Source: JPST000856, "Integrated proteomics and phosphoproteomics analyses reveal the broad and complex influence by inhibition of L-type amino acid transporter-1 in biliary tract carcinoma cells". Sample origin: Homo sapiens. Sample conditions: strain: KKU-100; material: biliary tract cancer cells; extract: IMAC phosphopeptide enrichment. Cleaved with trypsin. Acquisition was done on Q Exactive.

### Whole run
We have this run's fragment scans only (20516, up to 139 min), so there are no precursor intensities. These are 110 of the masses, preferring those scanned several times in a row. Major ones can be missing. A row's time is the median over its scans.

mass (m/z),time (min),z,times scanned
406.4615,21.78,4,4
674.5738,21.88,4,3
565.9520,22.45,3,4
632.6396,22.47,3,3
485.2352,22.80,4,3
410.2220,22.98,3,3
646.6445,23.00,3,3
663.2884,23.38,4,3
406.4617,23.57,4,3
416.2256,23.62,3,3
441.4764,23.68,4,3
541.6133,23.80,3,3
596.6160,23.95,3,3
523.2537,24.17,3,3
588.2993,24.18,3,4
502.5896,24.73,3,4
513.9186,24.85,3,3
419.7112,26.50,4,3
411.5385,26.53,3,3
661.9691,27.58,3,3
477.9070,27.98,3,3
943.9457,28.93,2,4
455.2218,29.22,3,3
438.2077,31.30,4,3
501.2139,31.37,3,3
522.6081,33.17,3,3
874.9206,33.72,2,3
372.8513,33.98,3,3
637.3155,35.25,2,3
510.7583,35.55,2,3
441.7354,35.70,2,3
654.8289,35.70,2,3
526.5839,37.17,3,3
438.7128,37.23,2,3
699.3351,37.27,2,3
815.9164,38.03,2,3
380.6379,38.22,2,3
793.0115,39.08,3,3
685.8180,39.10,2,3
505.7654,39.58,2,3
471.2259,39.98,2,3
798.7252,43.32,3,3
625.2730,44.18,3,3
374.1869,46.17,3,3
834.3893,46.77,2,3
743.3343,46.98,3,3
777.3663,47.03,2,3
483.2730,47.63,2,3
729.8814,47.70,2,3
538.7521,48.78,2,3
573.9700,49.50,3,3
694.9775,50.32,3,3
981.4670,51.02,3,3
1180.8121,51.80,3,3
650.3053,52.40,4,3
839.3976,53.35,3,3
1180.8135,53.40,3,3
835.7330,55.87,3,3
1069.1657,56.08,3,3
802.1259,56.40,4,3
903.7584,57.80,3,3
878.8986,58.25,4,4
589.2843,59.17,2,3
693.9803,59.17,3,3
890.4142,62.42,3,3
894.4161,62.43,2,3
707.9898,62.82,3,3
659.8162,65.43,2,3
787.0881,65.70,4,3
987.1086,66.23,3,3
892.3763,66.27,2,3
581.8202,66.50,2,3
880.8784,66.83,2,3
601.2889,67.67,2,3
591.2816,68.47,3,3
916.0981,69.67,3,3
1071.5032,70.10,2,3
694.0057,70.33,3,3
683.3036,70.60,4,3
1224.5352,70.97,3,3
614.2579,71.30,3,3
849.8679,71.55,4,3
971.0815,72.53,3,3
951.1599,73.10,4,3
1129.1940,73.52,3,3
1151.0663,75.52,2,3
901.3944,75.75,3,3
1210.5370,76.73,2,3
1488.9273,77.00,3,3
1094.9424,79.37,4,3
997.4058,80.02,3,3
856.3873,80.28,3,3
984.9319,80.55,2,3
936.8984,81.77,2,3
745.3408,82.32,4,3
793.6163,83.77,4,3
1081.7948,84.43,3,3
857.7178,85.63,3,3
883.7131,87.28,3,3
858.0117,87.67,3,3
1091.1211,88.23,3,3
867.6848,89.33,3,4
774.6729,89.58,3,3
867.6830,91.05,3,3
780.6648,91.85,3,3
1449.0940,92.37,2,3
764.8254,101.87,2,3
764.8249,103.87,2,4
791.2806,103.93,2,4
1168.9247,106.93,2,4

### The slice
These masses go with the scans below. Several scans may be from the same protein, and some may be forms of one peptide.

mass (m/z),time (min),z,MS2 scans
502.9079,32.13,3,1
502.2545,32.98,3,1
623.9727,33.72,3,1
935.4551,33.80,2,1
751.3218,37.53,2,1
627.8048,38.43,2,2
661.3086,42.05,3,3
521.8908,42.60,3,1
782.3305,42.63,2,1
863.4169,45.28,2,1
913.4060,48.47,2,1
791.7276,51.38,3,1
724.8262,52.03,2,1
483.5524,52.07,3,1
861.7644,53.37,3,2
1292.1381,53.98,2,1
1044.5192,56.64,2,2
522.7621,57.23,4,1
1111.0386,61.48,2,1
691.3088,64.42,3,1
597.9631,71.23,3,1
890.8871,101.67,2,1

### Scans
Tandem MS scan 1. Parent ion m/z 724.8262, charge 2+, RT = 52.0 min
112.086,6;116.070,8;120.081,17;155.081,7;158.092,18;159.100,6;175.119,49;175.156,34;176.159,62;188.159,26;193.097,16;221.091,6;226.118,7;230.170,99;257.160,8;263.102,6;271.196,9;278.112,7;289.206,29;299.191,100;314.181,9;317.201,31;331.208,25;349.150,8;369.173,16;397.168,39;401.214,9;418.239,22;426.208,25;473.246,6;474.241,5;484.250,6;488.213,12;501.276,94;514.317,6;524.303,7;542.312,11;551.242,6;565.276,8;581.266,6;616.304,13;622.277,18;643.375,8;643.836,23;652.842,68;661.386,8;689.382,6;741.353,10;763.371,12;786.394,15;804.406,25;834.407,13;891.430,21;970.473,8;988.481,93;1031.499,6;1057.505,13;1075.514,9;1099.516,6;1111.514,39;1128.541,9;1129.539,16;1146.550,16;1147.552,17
ID: (tmt)-S(ph)PGAFDM(ox)SGVR
Confidence: 99%
Protein: Epsin-1 (EPN1, Q9Y6I3)
Fragment matches: {"112.086": "R-NH3 immonium", "120.081": "F immonium", "158.092": "y1-NH3", "175.119": "y1", "230.170": "whole tag", "257.160": "y2-NH3", "314.181": "y3-NH3", "331.208": "y3", "369.173": "a1", "397.168": "b1", "401.214": "y4-NH3", "418.239": "y4", "501.276": "y5-CH4SO", "524.303": "b4-H3PO4", "551.242": "b3", "565.276": "y5", "616.304": "y6-CH4SO", "622.277": "b4", "763.371": "y7-CH4SO", "786.394": "b6-H3PO4", "834.407": "y8-CH4SO", "891.430": "y9-CH4SO", "988.481": "y10-CH4SO"}

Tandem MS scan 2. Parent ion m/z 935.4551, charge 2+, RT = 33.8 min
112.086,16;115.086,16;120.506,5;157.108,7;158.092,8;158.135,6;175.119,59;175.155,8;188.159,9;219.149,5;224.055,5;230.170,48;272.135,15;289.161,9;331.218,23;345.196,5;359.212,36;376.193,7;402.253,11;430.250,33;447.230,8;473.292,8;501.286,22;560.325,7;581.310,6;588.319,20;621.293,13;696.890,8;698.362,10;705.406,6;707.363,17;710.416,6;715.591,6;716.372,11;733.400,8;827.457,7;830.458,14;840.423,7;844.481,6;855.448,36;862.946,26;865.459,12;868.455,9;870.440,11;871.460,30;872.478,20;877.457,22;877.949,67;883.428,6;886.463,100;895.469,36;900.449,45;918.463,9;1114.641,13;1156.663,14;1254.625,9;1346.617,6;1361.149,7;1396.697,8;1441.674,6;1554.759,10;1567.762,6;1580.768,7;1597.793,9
ID: (tmt)-EAASQRPLS(ph)SSASNR
Confidence: 95%
Protein: E3 ubiquitin-protein ligase HECTD1 (HECTD1, Q9ULT8)
Fragment matches: {"112.086": "R-NH3 immonium", "157.108": "y1-H2O", "158.092": "y1-NH3", "175.119": "y1", "230.170": "whole tag", "272.135": "y2-NH3", "289.161": "y2", "331.218": "a1", "359.212": "b1", "376.193": "y3", "402.253": "a2", "430.250": "b2", "447.230": "y4", "473.292": "a3", "501.286": "b3", "560.325": "a4", "588.319": "b4", "621.293": "y6", "698.362": "b5-H2O", "707.363": "y14-H3PO4++", "716.372": "b5", "844.481": "a6", "855.448": "b6-NH3", "872.478": "b6", "886.463": "p-H3PO4++", "900.449": "y9-H3PO4"}

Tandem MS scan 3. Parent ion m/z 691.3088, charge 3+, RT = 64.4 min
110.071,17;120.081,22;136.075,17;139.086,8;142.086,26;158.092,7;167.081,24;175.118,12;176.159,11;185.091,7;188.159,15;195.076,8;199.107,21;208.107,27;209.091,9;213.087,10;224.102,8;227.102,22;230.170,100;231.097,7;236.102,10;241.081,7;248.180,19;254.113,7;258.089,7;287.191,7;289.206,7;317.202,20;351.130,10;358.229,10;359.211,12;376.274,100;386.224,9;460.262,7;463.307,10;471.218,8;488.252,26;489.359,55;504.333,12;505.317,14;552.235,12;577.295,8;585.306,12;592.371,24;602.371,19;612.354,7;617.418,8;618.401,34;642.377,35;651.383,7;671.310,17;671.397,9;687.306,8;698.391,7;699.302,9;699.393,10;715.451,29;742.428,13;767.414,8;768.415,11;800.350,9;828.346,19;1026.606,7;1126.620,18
ID: unidentified

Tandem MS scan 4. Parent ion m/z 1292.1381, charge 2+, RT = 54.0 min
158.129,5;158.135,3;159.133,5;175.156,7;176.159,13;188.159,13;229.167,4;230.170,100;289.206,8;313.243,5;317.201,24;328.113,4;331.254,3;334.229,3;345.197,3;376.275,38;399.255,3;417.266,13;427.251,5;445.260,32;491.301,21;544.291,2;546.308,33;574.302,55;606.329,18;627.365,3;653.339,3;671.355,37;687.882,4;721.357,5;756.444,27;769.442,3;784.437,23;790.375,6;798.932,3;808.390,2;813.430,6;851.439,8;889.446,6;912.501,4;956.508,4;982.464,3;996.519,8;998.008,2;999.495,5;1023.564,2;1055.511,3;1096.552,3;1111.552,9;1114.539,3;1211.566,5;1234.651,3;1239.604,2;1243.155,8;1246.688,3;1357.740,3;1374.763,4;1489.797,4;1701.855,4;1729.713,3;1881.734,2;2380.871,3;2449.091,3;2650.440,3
ID: (tmt)-SQEPIPDDQK(tmt)VS(ph)DDDK(tmt)
Confidence: 99%
Protein: Protein LYRIC (MTDH, Q86UE4)
Fragment matches: {"230.170": "whole tag", "289.206": "a1", "317.201": "b1", "328.113": "internal PDD", "376.275": "y1", "417.266": "a2", "427.251": "b2-H2O", "445.260": "b2", "491.301": "y2", "546.308": "a3", "574.302": "b3", "606.329": "y3", "653.339": "b4-H2O", "671.355": "b4", "687.882": "y8-H3PO4++", "721.357": "y4", "756.444": "a5", "784.437": "b5", "790.375": "y5-H3PO4", "798.932": "b10++", "813.430": "internal PDDQK(tmt)", "851.439": "y11-H3PO4++", "889.446": "y6-H3PO4", "912.501": "internal PDDQK(tmt)V", "956.508": "y13-H3PO4++", "996.519": "b7", "998.008": "b14-H3PO4++", "1055.511": "b15-H3PO4++", "1111.552": "b8", "1239.604": "b9", "1243.155": "p-H3PO4++", "1374.763": "y8-H3PO4", "1489.797": "y9-H3PO4", "1701.855": "y11-H3PO4"}

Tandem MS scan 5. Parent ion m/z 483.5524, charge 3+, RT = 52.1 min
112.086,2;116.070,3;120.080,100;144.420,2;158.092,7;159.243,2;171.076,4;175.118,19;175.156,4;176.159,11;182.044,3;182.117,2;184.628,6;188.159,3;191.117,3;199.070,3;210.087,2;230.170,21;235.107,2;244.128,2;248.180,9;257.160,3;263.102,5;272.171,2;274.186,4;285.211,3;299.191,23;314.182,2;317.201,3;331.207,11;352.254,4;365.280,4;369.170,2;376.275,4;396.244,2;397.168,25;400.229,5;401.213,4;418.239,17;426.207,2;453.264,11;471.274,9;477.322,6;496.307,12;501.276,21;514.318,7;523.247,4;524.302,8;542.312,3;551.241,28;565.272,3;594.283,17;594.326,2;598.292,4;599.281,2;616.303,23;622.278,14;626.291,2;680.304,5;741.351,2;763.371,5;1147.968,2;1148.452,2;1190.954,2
The same neutral mass as scan 1, in a different charge state and at about the same time. Recurring here: that scan's b1, b3, b4, y1, y3, y4 and y5.
ID: (tmt)-S(ph)PGAFDM(ox)SGVR
Confidence: 99%
Protein: Epsin-1 (EPN1, Q9Y6I3)
Fragment matches: {"112.086": "R-NH3 immonium", "120.080": "F immonium", "158.092": "y1-NH3", "175.118": "y1", "230.170": "whole tag", "235.107": "internal FD-CO", "244.128": "internal SGV", "257.160": "y2-NH3", "263.102": "internal FD", "274.186": "y2", "314.182": "y3-NH3", "331.207": "y3", "369.170": "a1", "396.244": "b2-H3PO4", "397.168": "b1", "400.229": "y4-H2O", "401.213": "y4-NH3", "418.239": "y4", "453.264": "b3-H3PO4", "501.276": "y5-CH4SO", "523.247": "a3", "524.302": "b4-H3PO4", "551.241": "b3", "565.272": "y5", "594.283": "a4", "616.303": "y6-CH4SO", "622.278": "b4", "680.304": "y6", "763.371": "y7-CH4SO"}

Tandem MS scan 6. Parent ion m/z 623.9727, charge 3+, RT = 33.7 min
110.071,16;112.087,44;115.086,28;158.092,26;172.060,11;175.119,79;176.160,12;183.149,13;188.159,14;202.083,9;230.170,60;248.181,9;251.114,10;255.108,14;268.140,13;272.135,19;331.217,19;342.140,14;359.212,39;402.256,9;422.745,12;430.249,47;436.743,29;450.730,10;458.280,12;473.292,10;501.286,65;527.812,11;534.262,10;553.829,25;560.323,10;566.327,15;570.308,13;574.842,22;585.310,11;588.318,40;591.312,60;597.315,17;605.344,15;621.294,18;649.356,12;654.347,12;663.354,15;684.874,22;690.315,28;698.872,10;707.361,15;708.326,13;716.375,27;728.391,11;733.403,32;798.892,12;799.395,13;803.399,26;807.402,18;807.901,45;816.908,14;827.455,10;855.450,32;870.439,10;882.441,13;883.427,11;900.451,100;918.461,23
Same neutral mass as scan 2, at another charge and at about the same time. Recurring here: that scan's b1, b2, b3, b4, b5, y1 and y6.
ID: (tmt)-EAASQRPLS(ph)SSASNR
Confidence: 90%
Other possibilities: (tmt)-EAASQRPLSS(ph)SASNR [5%]
The fragments leave the site open.
Protein: E3 ubiquitin-protein ligase HECTD1 (HECTD1, Q9ULT8)
Fragment matches, assuming the first: {"112.087": "R-NH3 immonium", "158.092": "y1-NH3", "175.119": "y1", "202.083": "internal SN", "230.170": "whole tag", "272.135": "y2-NH3", "331.217": "a1", "359.212": "b1", "402.256": "a2", "430.249": "b2", "436.743": "b6++", "450.730": "y9-H3PO4++", "473.292": "a3", "501.286": "b3", "534.262": "y5", "560.323": "a4", "570.308": "b4-H2O", "588.318": "b4", "591.312": "p-H3PO4+++", "621.294": "y6", "663.354": "b11-H3PO4++", "690.315": "y7-H3PO4", "698.872": "b12-H3PO4++", "707.361": "y14-H3PO4++", "716.375": "b5", "803.399": "y8-H3PO4", "855.450": "b6-NH3", "900.451": "y9-H3PO4"}

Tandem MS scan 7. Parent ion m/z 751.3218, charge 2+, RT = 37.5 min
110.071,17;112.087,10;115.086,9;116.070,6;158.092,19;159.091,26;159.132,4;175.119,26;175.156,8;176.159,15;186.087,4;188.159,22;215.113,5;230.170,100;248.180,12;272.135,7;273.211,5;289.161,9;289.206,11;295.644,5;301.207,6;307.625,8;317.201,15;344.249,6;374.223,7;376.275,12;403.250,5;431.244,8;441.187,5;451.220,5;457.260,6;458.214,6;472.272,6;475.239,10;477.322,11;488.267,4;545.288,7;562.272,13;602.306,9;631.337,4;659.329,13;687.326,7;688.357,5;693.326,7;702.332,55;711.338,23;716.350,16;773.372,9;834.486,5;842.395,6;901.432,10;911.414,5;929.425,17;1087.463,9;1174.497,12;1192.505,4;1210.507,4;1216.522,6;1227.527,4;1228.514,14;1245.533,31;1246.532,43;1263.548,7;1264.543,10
ID: (tmt)-SGGGGGGGGS(ph)SWGGR
Confidence: 95%
Protein: Heterogeneous nuclear ribonucleoprotein A0 (HNRNPA0, Q13151)
Fragment matches: {"112.087": "R-NH3 immonium", "158.092": "y1-NH3", "159.091": "W immonium", "175.119": "y1", "215.113": "y2-NH3", "230.170": "whole tag", "272.135": "y3-NH3", "289.161": "y3", "289.206": "a1", "317.201": "b1", "374.223": "b2", "403.250": "a3", "431.244": "b3", "458.214": "y4-NH3", "475.239": "y4", "488.267": "b4", "545.288": "b5", "562.272": "y5", "602.306": "b6", "631.337": "a7", "659.329": "b7", "688.357": "a8", "702.332": "p-H3PO4++", "716.350": "b8", "773.372": "b9", "842.395": "b10-H3PO4", "929.425": "b11-H3PO4", "1087.463": "y14-H3PO4"}

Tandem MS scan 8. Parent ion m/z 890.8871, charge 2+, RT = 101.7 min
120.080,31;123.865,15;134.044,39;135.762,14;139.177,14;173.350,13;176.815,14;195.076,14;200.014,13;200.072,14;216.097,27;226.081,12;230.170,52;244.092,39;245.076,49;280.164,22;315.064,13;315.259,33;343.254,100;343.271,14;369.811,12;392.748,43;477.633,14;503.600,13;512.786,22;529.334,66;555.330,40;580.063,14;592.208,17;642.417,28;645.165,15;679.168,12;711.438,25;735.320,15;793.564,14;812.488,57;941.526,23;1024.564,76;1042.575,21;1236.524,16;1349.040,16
ID: (tmt)-IWLS(ph)TET(ph)LANED
Confidence: 85%
Other possibilities: (tmt)-IWLST(ph)ET(ph)LANED [10%]
The fragments leave the site open.
Protein: Myotubularin-related protein 10 (MTMR10, Q9NXD2)
Fragment matches, assuming the first: {"134.044": "y1", "230.170": "whole tag", "245.076": "y2-H2O", "315.259": "a1", "343.254": "b1", "529.334": "b2", "642.417": "b3", "711.438": "b4-H3PO4", "812.488": "b5-H3PO4", "941.526": "b6-H3PO4"}

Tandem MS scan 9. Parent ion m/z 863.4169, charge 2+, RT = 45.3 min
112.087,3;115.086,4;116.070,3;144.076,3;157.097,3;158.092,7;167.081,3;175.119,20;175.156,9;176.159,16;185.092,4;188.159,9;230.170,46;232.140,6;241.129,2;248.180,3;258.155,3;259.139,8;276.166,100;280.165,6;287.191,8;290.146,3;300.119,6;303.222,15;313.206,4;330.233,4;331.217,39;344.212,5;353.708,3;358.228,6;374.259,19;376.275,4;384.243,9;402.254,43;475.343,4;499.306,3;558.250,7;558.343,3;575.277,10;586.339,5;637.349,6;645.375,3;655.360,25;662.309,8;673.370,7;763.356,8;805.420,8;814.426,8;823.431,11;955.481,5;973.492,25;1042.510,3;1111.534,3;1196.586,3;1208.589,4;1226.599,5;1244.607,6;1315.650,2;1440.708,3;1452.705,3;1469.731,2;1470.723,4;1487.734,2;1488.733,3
ID: (tmt)-TAPSS(ph)PLTSPSDTR
Confidence: 98%
Protein: Testis-expressed protein 2 (TEX2, Q8IWB9)
Fragment matches: {"112.087": "R-NH3 immonium", "157.097": "internal PS-CO", "158.092": "y1-NH3", "167.081": "internal PS-H2O", "175.119": "y1", "185.092": "internal PS", "230.170": "whole tag", "258.155": "y2-H2O", "259.139": "y2-NH3", "276.166": "y2", "300.119": "internal PSD", "303.222": "a1", "331.217": "b1", "374.259": "a2", "384.243": "b2-H2O", "402.254": "b2", "499.306": "b3", "558.250": "y5-NH3", "558.343": "a4", "575.277": "y5", "586.339": "b4", "655.360": "b5-H3PO4", "662.309": "y6", "763.356": "y7", "814.426": "p-H3PO4++", "955.481": "y9-H2O", "973.492": "y9", "1042.510": "y10-H3PO4", "1226.599": "y12-H3PO4"}

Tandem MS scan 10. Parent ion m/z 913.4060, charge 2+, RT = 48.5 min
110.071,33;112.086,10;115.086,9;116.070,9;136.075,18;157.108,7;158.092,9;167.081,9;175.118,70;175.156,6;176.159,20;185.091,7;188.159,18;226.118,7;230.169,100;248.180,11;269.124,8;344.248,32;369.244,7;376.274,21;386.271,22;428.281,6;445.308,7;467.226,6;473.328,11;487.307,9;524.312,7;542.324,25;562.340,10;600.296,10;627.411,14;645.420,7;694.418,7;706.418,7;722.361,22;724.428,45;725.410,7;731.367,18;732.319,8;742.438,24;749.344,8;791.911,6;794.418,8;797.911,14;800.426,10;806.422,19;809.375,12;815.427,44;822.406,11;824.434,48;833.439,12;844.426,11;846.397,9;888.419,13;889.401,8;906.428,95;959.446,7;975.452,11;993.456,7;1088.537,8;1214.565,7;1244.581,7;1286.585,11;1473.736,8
ID: (tmt)-RSS(ph)LS(ph)PPSSAYER
Confidence: 70%
Other possibilities: (tmt)-RS(ph)SLS(ph)PPSSAYER [30%]
The fragments leave the site open.
Protein: Histone-lysine N-methyltransferase SETD2 (SETD2, Q9BYW2)
Fragment matches, assuming the first: {"112.086": "R-NH3 immonium", "136.075": "Y immonium", "157.108": "y1-H2O", "158.092": "y1-NH3", "175.118": "y1", "230.169": "whole tag", "386.271": "b1", "445.308": "a2", "467.226": "y3", "542.324": "b3-H3PO4", "809.375": "y7", "822.406": "b5-H3PO4", "888.419": "y8-H2O", "889.401": "y8-NH3", "906.428": "y8", "975.452": "y9-H3PO4", "1088.537": "y10-H3PO4"}

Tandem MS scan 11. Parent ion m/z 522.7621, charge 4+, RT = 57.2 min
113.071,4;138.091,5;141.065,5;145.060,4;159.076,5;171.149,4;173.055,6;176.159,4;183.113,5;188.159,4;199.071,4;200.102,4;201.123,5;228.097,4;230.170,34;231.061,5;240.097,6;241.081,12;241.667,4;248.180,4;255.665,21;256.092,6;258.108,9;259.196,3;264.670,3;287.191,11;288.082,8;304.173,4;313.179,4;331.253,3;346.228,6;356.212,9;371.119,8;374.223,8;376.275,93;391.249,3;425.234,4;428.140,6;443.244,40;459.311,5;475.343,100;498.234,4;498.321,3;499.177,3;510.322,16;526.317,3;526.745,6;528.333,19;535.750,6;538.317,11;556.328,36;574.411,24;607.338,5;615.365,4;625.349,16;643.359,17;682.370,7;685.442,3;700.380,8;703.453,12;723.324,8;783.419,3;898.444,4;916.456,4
ID: (tmt)-GSS(ph)LSGTDDGAQEVVK(tmt)
Confidence: 90%
Other possibilities: (tmt)-GS(ph)SLSGTDDGAQEVVK(tmt) [10%]
The fragments leave the site open.
Protein: Brefeldin A-inhibited guanine nucleotide-exchange protein 2 (ARFGEF2, Q9Y6D5)
Fragment matches, assuming the first: {"141.065": "internal GT-H2O", "145.060": "internal SG", "159.076": "internal GT", "173.055": "internal DG", "183.113": "internal LS-H2O", "200.102": "internal AQ", "201.123": "internal LS", "230.170": "whole tag", "231.061": "internal DD", "240.097": "internal QE-H2O", "258.108": "internal QE", "259.196": "a1", "287.191": "b1", "288.082": "internal DDG", "346.228": "a2", "356.212": "b2-H2O", "374.223": "b2", "376.275": "y1", "443.244": "b3-H3PO4", "475.343": "y2", "556.328": "b4-H3PO4", "574.411": "y3", "643.359": "b5-H3PO4", "685.442": "y4-H2O", "700.380": "b6-H3PO4", "703.453": "y4", "723.324": "b5-H2O", "916.456": "b8-H3PO4"}

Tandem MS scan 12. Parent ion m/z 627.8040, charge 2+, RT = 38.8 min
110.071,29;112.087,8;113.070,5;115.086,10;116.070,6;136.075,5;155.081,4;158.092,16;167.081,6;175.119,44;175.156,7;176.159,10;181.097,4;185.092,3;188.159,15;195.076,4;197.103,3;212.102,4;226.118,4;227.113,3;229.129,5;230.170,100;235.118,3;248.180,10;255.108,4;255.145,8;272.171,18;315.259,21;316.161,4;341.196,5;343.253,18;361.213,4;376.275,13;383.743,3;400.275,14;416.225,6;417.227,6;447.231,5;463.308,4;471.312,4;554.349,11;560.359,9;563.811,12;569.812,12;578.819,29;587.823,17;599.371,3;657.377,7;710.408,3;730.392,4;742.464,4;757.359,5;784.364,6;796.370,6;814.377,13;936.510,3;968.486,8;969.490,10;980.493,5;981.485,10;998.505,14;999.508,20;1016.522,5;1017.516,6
ID: (tmt)-LGPGSS(ph)GGSAR
Confidence: 60%
Other possibilities: (tmt)-LGPGS(ph)SGGSAR [35%]
The fragments leave the site open.
Protein: Transmembrane protein 11, mitochondrial (TMEM11, P17152)
Fragment matches, assuming the first: {"112.087": "R-NH3 immonium", "158.092": "y1-NH3", "175.119": "y1", "212.102": "internal GPG", "229.129": "y2-NH3", "230.170": "whole tag", "315.259": "a1", "316.161": "y3-NH3", "343.253": "b1", "400.275": "b2", "447.231": "y5", "554.349": "b4", "578.819": "p-H3PO4++", "710.408": "b6-H3PO4", "757.359": "y9-H3PO4", "814.377": "y10-H3PO4"}

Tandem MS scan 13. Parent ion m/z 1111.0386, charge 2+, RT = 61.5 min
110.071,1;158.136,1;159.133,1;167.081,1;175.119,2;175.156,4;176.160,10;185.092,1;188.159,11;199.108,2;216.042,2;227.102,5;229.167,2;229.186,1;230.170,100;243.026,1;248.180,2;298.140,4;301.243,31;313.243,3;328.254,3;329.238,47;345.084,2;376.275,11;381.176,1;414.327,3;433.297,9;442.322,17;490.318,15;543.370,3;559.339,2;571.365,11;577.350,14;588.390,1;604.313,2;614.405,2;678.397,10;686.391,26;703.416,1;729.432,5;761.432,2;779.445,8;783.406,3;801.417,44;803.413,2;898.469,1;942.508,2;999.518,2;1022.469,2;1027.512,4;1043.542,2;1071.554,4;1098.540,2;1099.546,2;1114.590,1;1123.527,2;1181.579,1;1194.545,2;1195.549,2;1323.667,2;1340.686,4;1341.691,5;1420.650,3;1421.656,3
ID: (tmt)-VLEDDPEATY(ph)TTSGGK(tmt)
Confidence: 60%
Other possibilities: (tmt)-VLEDDPEAT(ph)YTTSGGK(tmt) [40%]
The fragments leave the site open.
Protein: Ephrin type-A receptor 2 (EPHA2, P29317)
Fragment matches, assuming the first: {"199.108": "internal PE-CO", "216.042": "Y(ph) immonium", "227.102": "internal PE", "230.170": "whole tag", "298.140": "internal PEA", "301.243": "a1", "329.238": "b1", "345.084": "internal TY(ph)", "376.275": "y1", "414.327": "a2", "433.297": "y2", "442.322": "b2", "490.318": "y3", "543.370": "a3", "559.339": "y4-H2O", "571.365": "b3", "577.350": "y4", "678.397": "y5", "686.391": "b4", "761.432": "y6-H2O", "779.445": "y6", "783.406": "b5-H2O", "801.417": "b5", "898.469": "b6", "999.518": "a7", "1022.469": "y7", "1027.512": "b7", "1098.540": "b8", "1099.546": "b8 M+1", "1123.527": "y8", "1181.579": "b9-H2O", "1420.650": "y11", "1421.656": "y11 M+1"}

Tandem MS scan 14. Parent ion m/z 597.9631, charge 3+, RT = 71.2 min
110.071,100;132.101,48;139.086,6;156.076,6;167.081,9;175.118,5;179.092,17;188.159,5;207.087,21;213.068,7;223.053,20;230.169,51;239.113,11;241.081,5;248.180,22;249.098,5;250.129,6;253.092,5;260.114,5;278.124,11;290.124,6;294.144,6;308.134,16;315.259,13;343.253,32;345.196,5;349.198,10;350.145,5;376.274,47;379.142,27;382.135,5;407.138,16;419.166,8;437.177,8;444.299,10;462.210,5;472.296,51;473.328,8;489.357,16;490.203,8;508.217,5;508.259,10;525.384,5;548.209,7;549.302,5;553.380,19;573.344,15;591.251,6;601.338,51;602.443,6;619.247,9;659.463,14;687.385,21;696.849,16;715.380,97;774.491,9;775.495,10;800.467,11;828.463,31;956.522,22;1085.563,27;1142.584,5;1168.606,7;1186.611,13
ID: (tmt)-LEENLQETHS(ph)AVL
Confidence: 95%
Other possibilities: (tmt)-LEENLQET(ph)HSAVL [5%]
The fragments leave the site open.
Protein: Solute carrier family 35 member F2 (SLC35F2, Q8IXU6)
Fragment matches, assuming the first: {"110.071": "H immonium", "132.101": "y1", "230.169": "whole tag", "239.113": "internal TH", "315.259": "a1", "343.253": "b1", "444.299": "a2", "472.296": "b2", "573.344": "a3", "601.338": "b3", "687.385": "a4", "696.849": "b10-H3PO4++", "715.380": "b4", "800.467": "a5", "828.463": "b5", "956.522": "b6", "1085.563": "b7", "1168.606": "b8-H2O", "1186.611": "b8"}

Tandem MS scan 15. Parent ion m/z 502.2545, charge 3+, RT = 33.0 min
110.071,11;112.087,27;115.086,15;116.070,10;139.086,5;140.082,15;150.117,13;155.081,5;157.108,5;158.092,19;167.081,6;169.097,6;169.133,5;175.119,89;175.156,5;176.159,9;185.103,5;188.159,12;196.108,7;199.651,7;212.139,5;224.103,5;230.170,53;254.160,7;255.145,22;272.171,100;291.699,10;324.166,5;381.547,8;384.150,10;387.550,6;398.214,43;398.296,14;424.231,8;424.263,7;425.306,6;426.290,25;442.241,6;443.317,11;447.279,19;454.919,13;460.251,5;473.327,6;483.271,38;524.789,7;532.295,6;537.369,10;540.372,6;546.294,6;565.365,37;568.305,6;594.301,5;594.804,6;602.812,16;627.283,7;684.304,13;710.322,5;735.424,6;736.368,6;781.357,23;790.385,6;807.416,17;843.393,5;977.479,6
ID: none found

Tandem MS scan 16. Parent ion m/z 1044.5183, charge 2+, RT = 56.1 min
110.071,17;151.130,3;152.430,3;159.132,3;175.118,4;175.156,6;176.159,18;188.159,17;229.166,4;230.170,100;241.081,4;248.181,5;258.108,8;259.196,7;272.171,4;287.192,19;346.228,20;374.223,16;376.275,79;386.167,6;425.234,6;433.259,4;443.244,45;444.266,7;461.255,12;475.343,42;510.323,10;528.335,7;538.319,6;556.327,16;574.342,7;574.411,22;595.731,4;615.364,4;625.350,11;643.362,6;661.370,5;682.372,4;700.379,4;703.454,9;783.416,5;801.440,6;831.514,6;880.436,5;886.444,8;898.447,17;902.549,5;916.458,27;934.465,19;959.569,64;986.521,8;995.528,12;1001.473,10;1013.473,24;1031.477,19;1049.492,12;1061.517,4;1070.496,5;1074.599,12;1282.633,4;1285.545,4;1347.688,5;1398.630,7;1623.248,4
The same neutral mass as scan 11, at another charge. A modification may sit on another residue here, which would move the fragments between the two sites. Shared peaks include that scan's b1, b2, y1, y2, y3 and y4.
ID: (tmt)-GSSLS(ph)GTDDGAQEVVK(tmt)
Confidence: 55%
Other possibilities: (tmt)-GSSLSGT(ph)DDGAQEVVK(tmt) [40%]
The fragments leave the site open.
Protein: Brefeldin A-inhibited guanine nucleotide-exchange protein 2 (ARFGEF2, Q9Y6D5)
Fragment matches, assuming the first: {"230.170": "whole tag", "258.108": "internal QE", "259.196": "a1", "287.192": "b1", "346.228": "a2", "374.223": "b2", "376.275": "y1", "386.167": "internal GAQE", "433.259": "a3", "443.244": "b3-H2O", "461.255": "b3", "475.343": "y2", "556.327": "b4-H2O", "574.342": "b4", "574.411": "y3", "643.362": "b5-H3PO4", "700.379": "b6-H3PO4", "703.454": "y4", "831.514": "y5", "902.549": "y6", "916.458": "b8-H3PO4", "959.569": "y7", "995.528": "p-H3PO4++", "1031.477": "b9-H3PO4", "1074.599": "y8", "1347.688": "y11"}

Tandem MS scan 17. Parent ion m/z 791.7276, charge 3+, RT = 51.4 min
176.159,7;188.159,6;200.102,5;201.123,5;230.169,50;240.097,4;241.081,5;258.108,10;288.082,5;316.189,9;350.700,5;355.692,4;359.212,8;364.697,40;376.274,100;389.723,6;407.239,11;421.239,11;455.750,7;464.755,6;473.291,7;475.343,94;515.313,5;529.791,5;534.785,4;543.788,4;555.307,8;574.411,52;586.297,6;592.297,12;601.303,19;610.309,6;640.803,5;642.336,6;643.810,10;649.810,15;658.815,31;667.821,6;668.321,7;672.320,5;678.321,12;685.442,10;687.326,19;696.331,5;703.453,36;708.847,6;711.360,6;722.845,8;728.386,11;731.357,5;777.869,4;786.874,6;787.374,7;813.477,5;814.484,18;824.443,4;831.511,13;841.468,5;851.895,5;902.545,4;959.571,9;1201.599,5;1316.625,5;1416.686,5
Compared with scan 11, this peptide measures about 285.14 Da heavier. The peaks in common include scan 11's y1, y2, y3 and y4.
ID: (tmt)-ERGSS(ph)LSGTDDGAQEVVK(tmt)
Confidence: 80%
Other possibilities: (tmt)-ERGS(ph)SLSGTDDGAQEVVK(tmt) [20%]
The fragments leave the site open.
Protein: Brefeldin A-inhibited guanine nucleotide-exchange protein 2 (ARFGEF2, Q9Y6D5)
Fragment matches, assuming the first: {"200.102": "internal AQ", "201.123": "internal LS", "230.169": "whole tag", "240.097": "internal QE-H2O", "258.108": "internal QE", "288.082": "internal DDG", "359.212": "b1", "364.697": "b5-H3PO4++", "376.274": "y1", "421.239": "b6-H3PO4++", "464.755": "b7-H3PO4++", "475.343": "y2", "515.313": "b2", "543.788": "b9-H3PO4++", "555.307": "b3-NH3", "574.411": "y3", "601.303": "b10-H3PO4++", "642.336": "b4-NH3", "658.815": "b11-H3PO4++", "672.320": "y17+++", "685.442": "y4-H2O", "687.326": "b12-H3PO4++", "703.453": "y4", "722.845": "b13-H3PO4++", "728.386": "b5-H3PO4", "786.874": "b14-H3PO4++", "787.374": "b14-H3PO4++ M+1", "814.484": "y5-NH3", "831.511": "y5", "841.468": "b6-H3PO4", "902.545": "y6", "959.571": "y7", "1201.599": "b10-H3PO4", "1316.625": "b11-H3PO4"}

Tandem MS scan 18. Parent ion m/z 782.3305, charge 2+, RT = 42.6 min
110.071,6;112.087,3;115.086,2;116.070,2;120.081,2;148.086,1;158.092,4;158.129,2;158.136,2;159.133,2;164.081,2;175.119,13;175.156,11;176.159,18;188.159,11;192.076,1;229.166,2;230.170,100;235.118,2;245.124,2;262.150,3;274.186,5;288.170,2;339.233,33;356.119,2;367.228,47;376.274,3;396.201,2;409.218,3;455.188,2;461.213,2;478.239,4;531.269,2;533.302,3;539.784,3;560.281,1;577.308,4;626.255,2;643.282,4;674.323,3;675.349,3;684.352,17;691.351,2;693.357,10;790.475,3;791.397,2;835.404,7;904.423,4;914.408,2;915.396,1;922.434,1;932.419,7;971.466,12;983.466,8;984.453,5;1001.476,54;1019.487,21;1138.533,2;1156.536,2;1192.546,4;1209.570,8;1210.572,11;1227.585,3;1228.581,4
ID: (tmt)-HPS(ph)GSNVS(ph)FSR
Confidence: 98%
Protein: Transmembrane protein 94 (TMEM94, Q12767)
Fragment matches: {"110.071": "H immonium", "112.087": "R-NH3 immonium", "120.081": "F immonium", "158.092": "y1-NH3", "175.119": "y1", "230.170": "whole tag", "245.124": "y2-NH3", "262.150": "y2", "339.233": "a1", "367.228": "b1", "396.201": "b6-H3PO4++", "409.218": "y3", "478.239": "y4-H3PO4", "533.302": "b3-H3PO4", "577.308": "y5-H3PO4", "691.351": "y6-H3PO4", "791.397": "b6-H3PO4", "835.404": "y8-H3PO4"}

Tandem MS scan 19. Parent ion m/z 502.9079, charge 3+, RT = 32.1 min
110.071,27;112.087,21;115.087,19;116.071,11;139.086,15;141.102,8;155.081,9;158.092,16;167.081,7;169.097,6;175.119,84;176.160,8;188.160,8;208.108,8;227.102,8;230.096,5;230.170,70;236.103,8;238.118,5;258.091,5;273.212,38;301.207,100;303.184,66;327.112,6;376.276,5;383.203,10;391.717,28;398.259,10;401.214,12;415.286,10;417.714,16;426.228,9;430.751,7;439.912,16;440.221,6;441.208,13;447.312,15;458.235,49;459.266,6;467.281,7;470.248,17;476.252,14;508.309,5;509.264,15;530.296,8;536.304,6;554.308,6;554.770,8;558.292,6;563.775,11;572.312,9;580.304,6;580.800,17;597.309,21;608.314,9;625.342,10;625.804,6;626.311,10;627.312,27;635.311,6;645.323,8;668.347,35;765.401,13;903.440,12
ID: (tmt)-APC(cam)S(ph)PARGPER
Confidence: 99%
Protein: Zinc finger protein with KRAB and SCAN domains 4 (ZKSCAN4, Q969J2)
Fragment matches: {"112.087": "R-NH3 immonium", "141.102": "internal PA-CO", "155.081": "internal GP", "158.092": "y1-NH3", "169.097": "internal PA", "175.119": "y1", "227.102": "internal PE", "230.096": "internal PC(cam)-CO", "230.170": "whole tag", "258.091": "internal PC(cam)", "273.212": "a1", "301.207": "b1", "383.203": "y3-H2O", "391.717": "y7++", "398.259": "b2", "401.214": "y3", "426.228": "y8-H3PO4++", "440.221": "y4-H2O", "441.208": "y4-NH3", "458.235": "y4", "470.248": "p-H3PO4+++", "476.252": "b7-H3PO4++", "530.296": "a3", "554.770": "y10-H3PO4++", "558.292": "b3", "597.309": "y5-NH3", "608.314": "internal PARGPE", "627.312": "b4-H3PO4", "668.347": "y6-NH3", "765.401": "y7-NH3"}

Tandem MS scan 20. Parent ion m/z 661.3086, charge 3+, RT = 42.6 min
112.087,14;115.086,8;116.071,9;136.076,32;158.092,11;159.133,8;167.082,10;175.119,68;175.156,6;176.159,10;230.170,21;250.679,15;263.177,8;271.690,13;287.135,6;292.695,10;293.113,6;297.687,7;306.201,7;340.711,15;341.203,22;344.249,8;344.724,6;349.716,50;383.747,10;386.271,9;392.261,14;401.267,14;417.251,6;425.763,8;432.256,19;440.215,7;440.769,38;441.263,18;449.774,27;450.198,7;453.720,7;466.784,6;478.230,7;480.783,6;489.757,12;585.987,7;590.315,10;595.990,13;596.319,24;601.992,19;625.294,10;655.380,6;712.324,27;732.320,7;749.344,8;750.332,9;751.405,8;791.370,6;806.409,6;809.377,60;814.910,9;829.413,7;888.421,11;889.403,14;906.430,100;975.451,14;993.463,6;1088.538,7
ID: (tmt)-RRS(ph)SLS(ph)PPSSAYER
Confidence: 65%
Other possibilities: (tmt)-RRSS(ph)LS(ph)PPSSAYER [30%]
The fragments leave the site open.
Protein: Histone-lysine N-methyltransferase SETD2 (SETD2, Q9BYW2)
Fragment matches, assuming the first: {"112.087": "R-NH3 immonium", "136.076": "Y immonium", "158.092": "y1-NH3", "175.119": "y1", "230.170": "whole tag", "263.177": "b2-NH3++", "271.690": "b2++", "287.135": "y2-NH3", "293.113": "internal YE", "306.201": "b3-H3PO4++", "349.716": "b4-H3PO4++", "386.271": "b1", "440.215": "internal PPSSA", "450.198": "y3-NH3", "453.720": "y8++", "489.757": "b6-H3PO4++", "625.294": "y5", "712.324": "y6", "749.344": "b11-H2O++", "791.370": "y7-H2O", "809.377": "y7", "888.421": "y8-H2O", "889.403": "y8-NH3", "906.430": "y8", "975.451": "y9-H3PO4", "1088.538": "y10-H3PO4"}

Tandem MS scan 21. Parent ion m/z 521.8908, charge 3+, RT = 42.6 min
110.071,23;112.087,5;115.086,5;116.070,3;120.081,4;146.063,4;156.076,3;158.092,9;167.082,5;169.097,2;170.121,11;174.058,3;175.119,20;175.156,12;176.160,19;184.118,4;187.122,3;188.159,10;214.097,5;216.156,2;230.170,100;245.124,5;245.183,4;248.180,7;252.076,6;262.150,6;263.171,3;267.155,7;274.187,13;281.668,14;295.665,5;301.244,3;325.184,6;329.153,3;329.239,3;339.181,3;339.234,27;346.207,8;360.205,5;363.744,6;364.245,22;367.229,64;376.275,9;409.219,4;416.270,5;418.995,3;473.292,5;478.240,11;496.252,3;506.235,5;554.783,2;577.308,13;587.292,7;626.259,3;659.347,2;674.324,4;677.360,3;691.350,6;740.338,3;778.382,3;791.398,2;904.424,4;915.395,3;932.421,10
The same neutral mass as scan 18, in a different charge state and at about the same time. The peaks in common include that scan's b1, y1, y2 and y3.
ID: (tmt)-HPS(ph)GSNVS(ph)FSR
Confidence: 99%
Protein: Transmembrane protein 94 (TMEM94, Q12767)
Fragment matches: {"110.071": "H immonium", "112.087": "R-NH3 immonium", "120.081": "F immonium", "158.092": "y1-NH3", "175.119": "y1", "184.118": "b1++", "230.170": "whole tag", "245.124": "y2-NH3", "262.150": "y2", "267.155": "b3-H3PO4++", "295.665": "b4-H3PO4++", "339.181": "b5-H3PO4++", "339.234": "a1", "367.229": "b1", "409.219": "y3", "478.240": "y4-H3PO4", "577.308": "y5-H3PO4", "677.360": "b5-H3PO4", "691.350": "y6-H3PO4", "778.382": "y7-H3PO4", "791.398": "b6-H3PO4"}

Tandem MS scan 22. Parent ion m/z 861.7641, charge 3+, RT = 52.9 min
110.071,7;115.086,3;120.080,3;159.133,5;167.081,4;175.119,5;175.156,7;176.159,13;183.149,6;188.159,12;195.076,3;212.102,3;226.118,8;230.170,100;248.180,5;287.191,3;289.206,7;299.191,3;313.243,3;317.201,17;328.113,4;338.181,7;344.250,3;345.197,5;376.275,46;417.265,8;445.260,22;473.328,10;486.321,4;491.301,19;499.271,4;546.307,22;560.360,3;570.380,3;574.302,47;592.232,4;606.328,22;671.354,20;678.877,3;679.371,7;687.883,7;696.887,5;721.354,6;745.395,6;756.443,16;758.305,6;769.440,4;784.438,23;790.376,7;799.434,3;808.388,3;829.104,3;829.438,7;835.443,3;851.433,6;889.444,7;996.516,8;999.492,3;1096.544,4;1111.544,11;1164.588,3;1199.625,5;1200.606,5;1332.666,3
The same neutral mass as scan 4, in a different charge state. Recurring here: scan 4's b4, b5, b7, b8, y1, y2, y3 and y4.
ID: (tmt)-SQEPIPDDQK(tmt)VS(ph)DDDK(tmt)
Confidence: 99%
Protein: Protein LYRIC (MTDH, Q86UE4)
Fragment matches: {"230.170": "whole tag", "289.206": "a1", "317.201": "b1", "328.113": "internal PDD", "376.275": "y1", "417.265": "a2", "445.260": "b2", "486.321": "internal QK(tmt)", "491.301": "y2", "546.307": "a3", "574.302": "b3", "606.328": "y3", "671.354": "b4", "687.883": "y8-H3PO4++", "721.354": "y4", "745.395": "y9-H3PO4++", "756.443": "a5", "784.438": "b5", "790.376": "y5-H3PO4", "829.104": "p-H3PO4+++", "829.438": "p-H3PO4+++ M+1", "851.433": "y11-H3PO4++", "889.444": "y6-H3PO4", "996.516": "b7", "1111.544": "b8"}

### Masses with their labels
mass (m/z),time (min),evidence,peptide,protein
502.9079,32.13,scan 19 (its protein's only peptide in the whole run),(tmt)-APC(cam)S(ph)PARGPER,ZKSCAN4 (rests on one peptide)
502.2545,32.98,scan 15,unlabelled,-
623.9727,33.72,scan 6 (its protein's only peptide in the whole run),(tmt)-EAASQRPLS(ph)SSASNR (site uncertain),HECTD1 (rests on one peptide)
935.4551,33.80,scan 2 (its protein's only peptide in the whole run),(tmt)-EAASQRPLS(ph)SSASNR,HECTD1 (rests on one peptide)
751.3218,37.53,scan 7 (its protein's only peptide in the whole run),(tmt)-SGGGGGGGGS(ph)SWGGR,HNRNPA0 (rests on one peptide)
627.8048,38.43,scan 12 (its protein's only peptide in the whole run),(tmt)-LGPGSS(ph)GGSAR (site uncertain),TMEM11 (rests on one peptide)
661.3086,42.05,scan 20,(tmt)-RRS(ph)SLS(ph)PPSSAYER (site uncertain),SETD2
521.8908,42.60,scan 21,(tmt)-HPS(ph)GSNVS(ph)FSR,TMEM94
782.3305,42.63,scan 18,(tmt)-HPS(ph)GSNVS(ph)FSR,TMEM94
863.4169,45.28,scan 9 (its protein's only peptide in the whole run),(tmt)-TAPSS(ph)PLTSPSDTR,TEX2 (rests on one peptide)
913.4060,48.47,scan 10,(tmt)-RSS(ph)LS(ph)PPSSAYER (site uncertain),SETD2
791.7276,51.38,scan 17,(tmt)-ERGSS(ph)LSGTDDGAQEVVK(tmt) (site uncertain),ARFGEF2
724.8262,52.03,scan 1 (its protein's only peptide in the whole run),(tmt)-S(ph)PGAFDM(ox)SGVR,EPN1 (rests on one peptide)
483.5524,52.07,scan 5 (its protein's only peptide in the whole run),(tmt)-S(ph)PGAFDM(ox)SGVR,EPN1 (rests on one peptide)
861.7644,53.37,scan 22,(tmt)-SQEPIPDDQK(tmt)VS(ph)DDDK(tmt),MTDH
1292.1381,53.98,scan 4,(tmt)-SQEPIPDDQK(tmt)VS(ph)DDDK(tmt),MTDH
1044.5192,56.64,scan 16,(tmt)-GSSLS(ph)GTDDGAQEVVK(tmt) (site uncertain),ARFGEF2
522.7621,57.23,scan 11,(tmt)-GSS(ph)LSGTDDGAQEVVK(tmt) (site uncertain),ARFGEF2
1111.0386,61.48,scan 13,(tmt)-VLEDDPEATY(ph)TTSGGK(tmt) (site uncertain),EPHA2
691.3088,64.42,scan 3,unlabelled,-
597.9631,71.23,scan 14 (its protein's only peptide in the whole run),(tmt)-LEENLQETHS(ph)AVL (site uncertain),SLC35F2 (rests on one peptide)
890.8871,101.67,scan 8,(tmt)-IWLS(ph)TET(ph)LANED (site uncertain),MTMR10

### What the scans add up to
- Scans 10 and 20: 2 peptides of Histone-lysine N-methyltransferase SETD2 (SETD2, Q9BYW2). These scans cover residues 2077-2090 of its 2564 residues.
- Scans 11, 16 and 17: 2 peptides of Brefeldin A-inhibited guanine nucleotide-exchange protein 2 (ARFGEF2, Q9Y6D5). These scans cover residues 273-290 of its 1785 residues.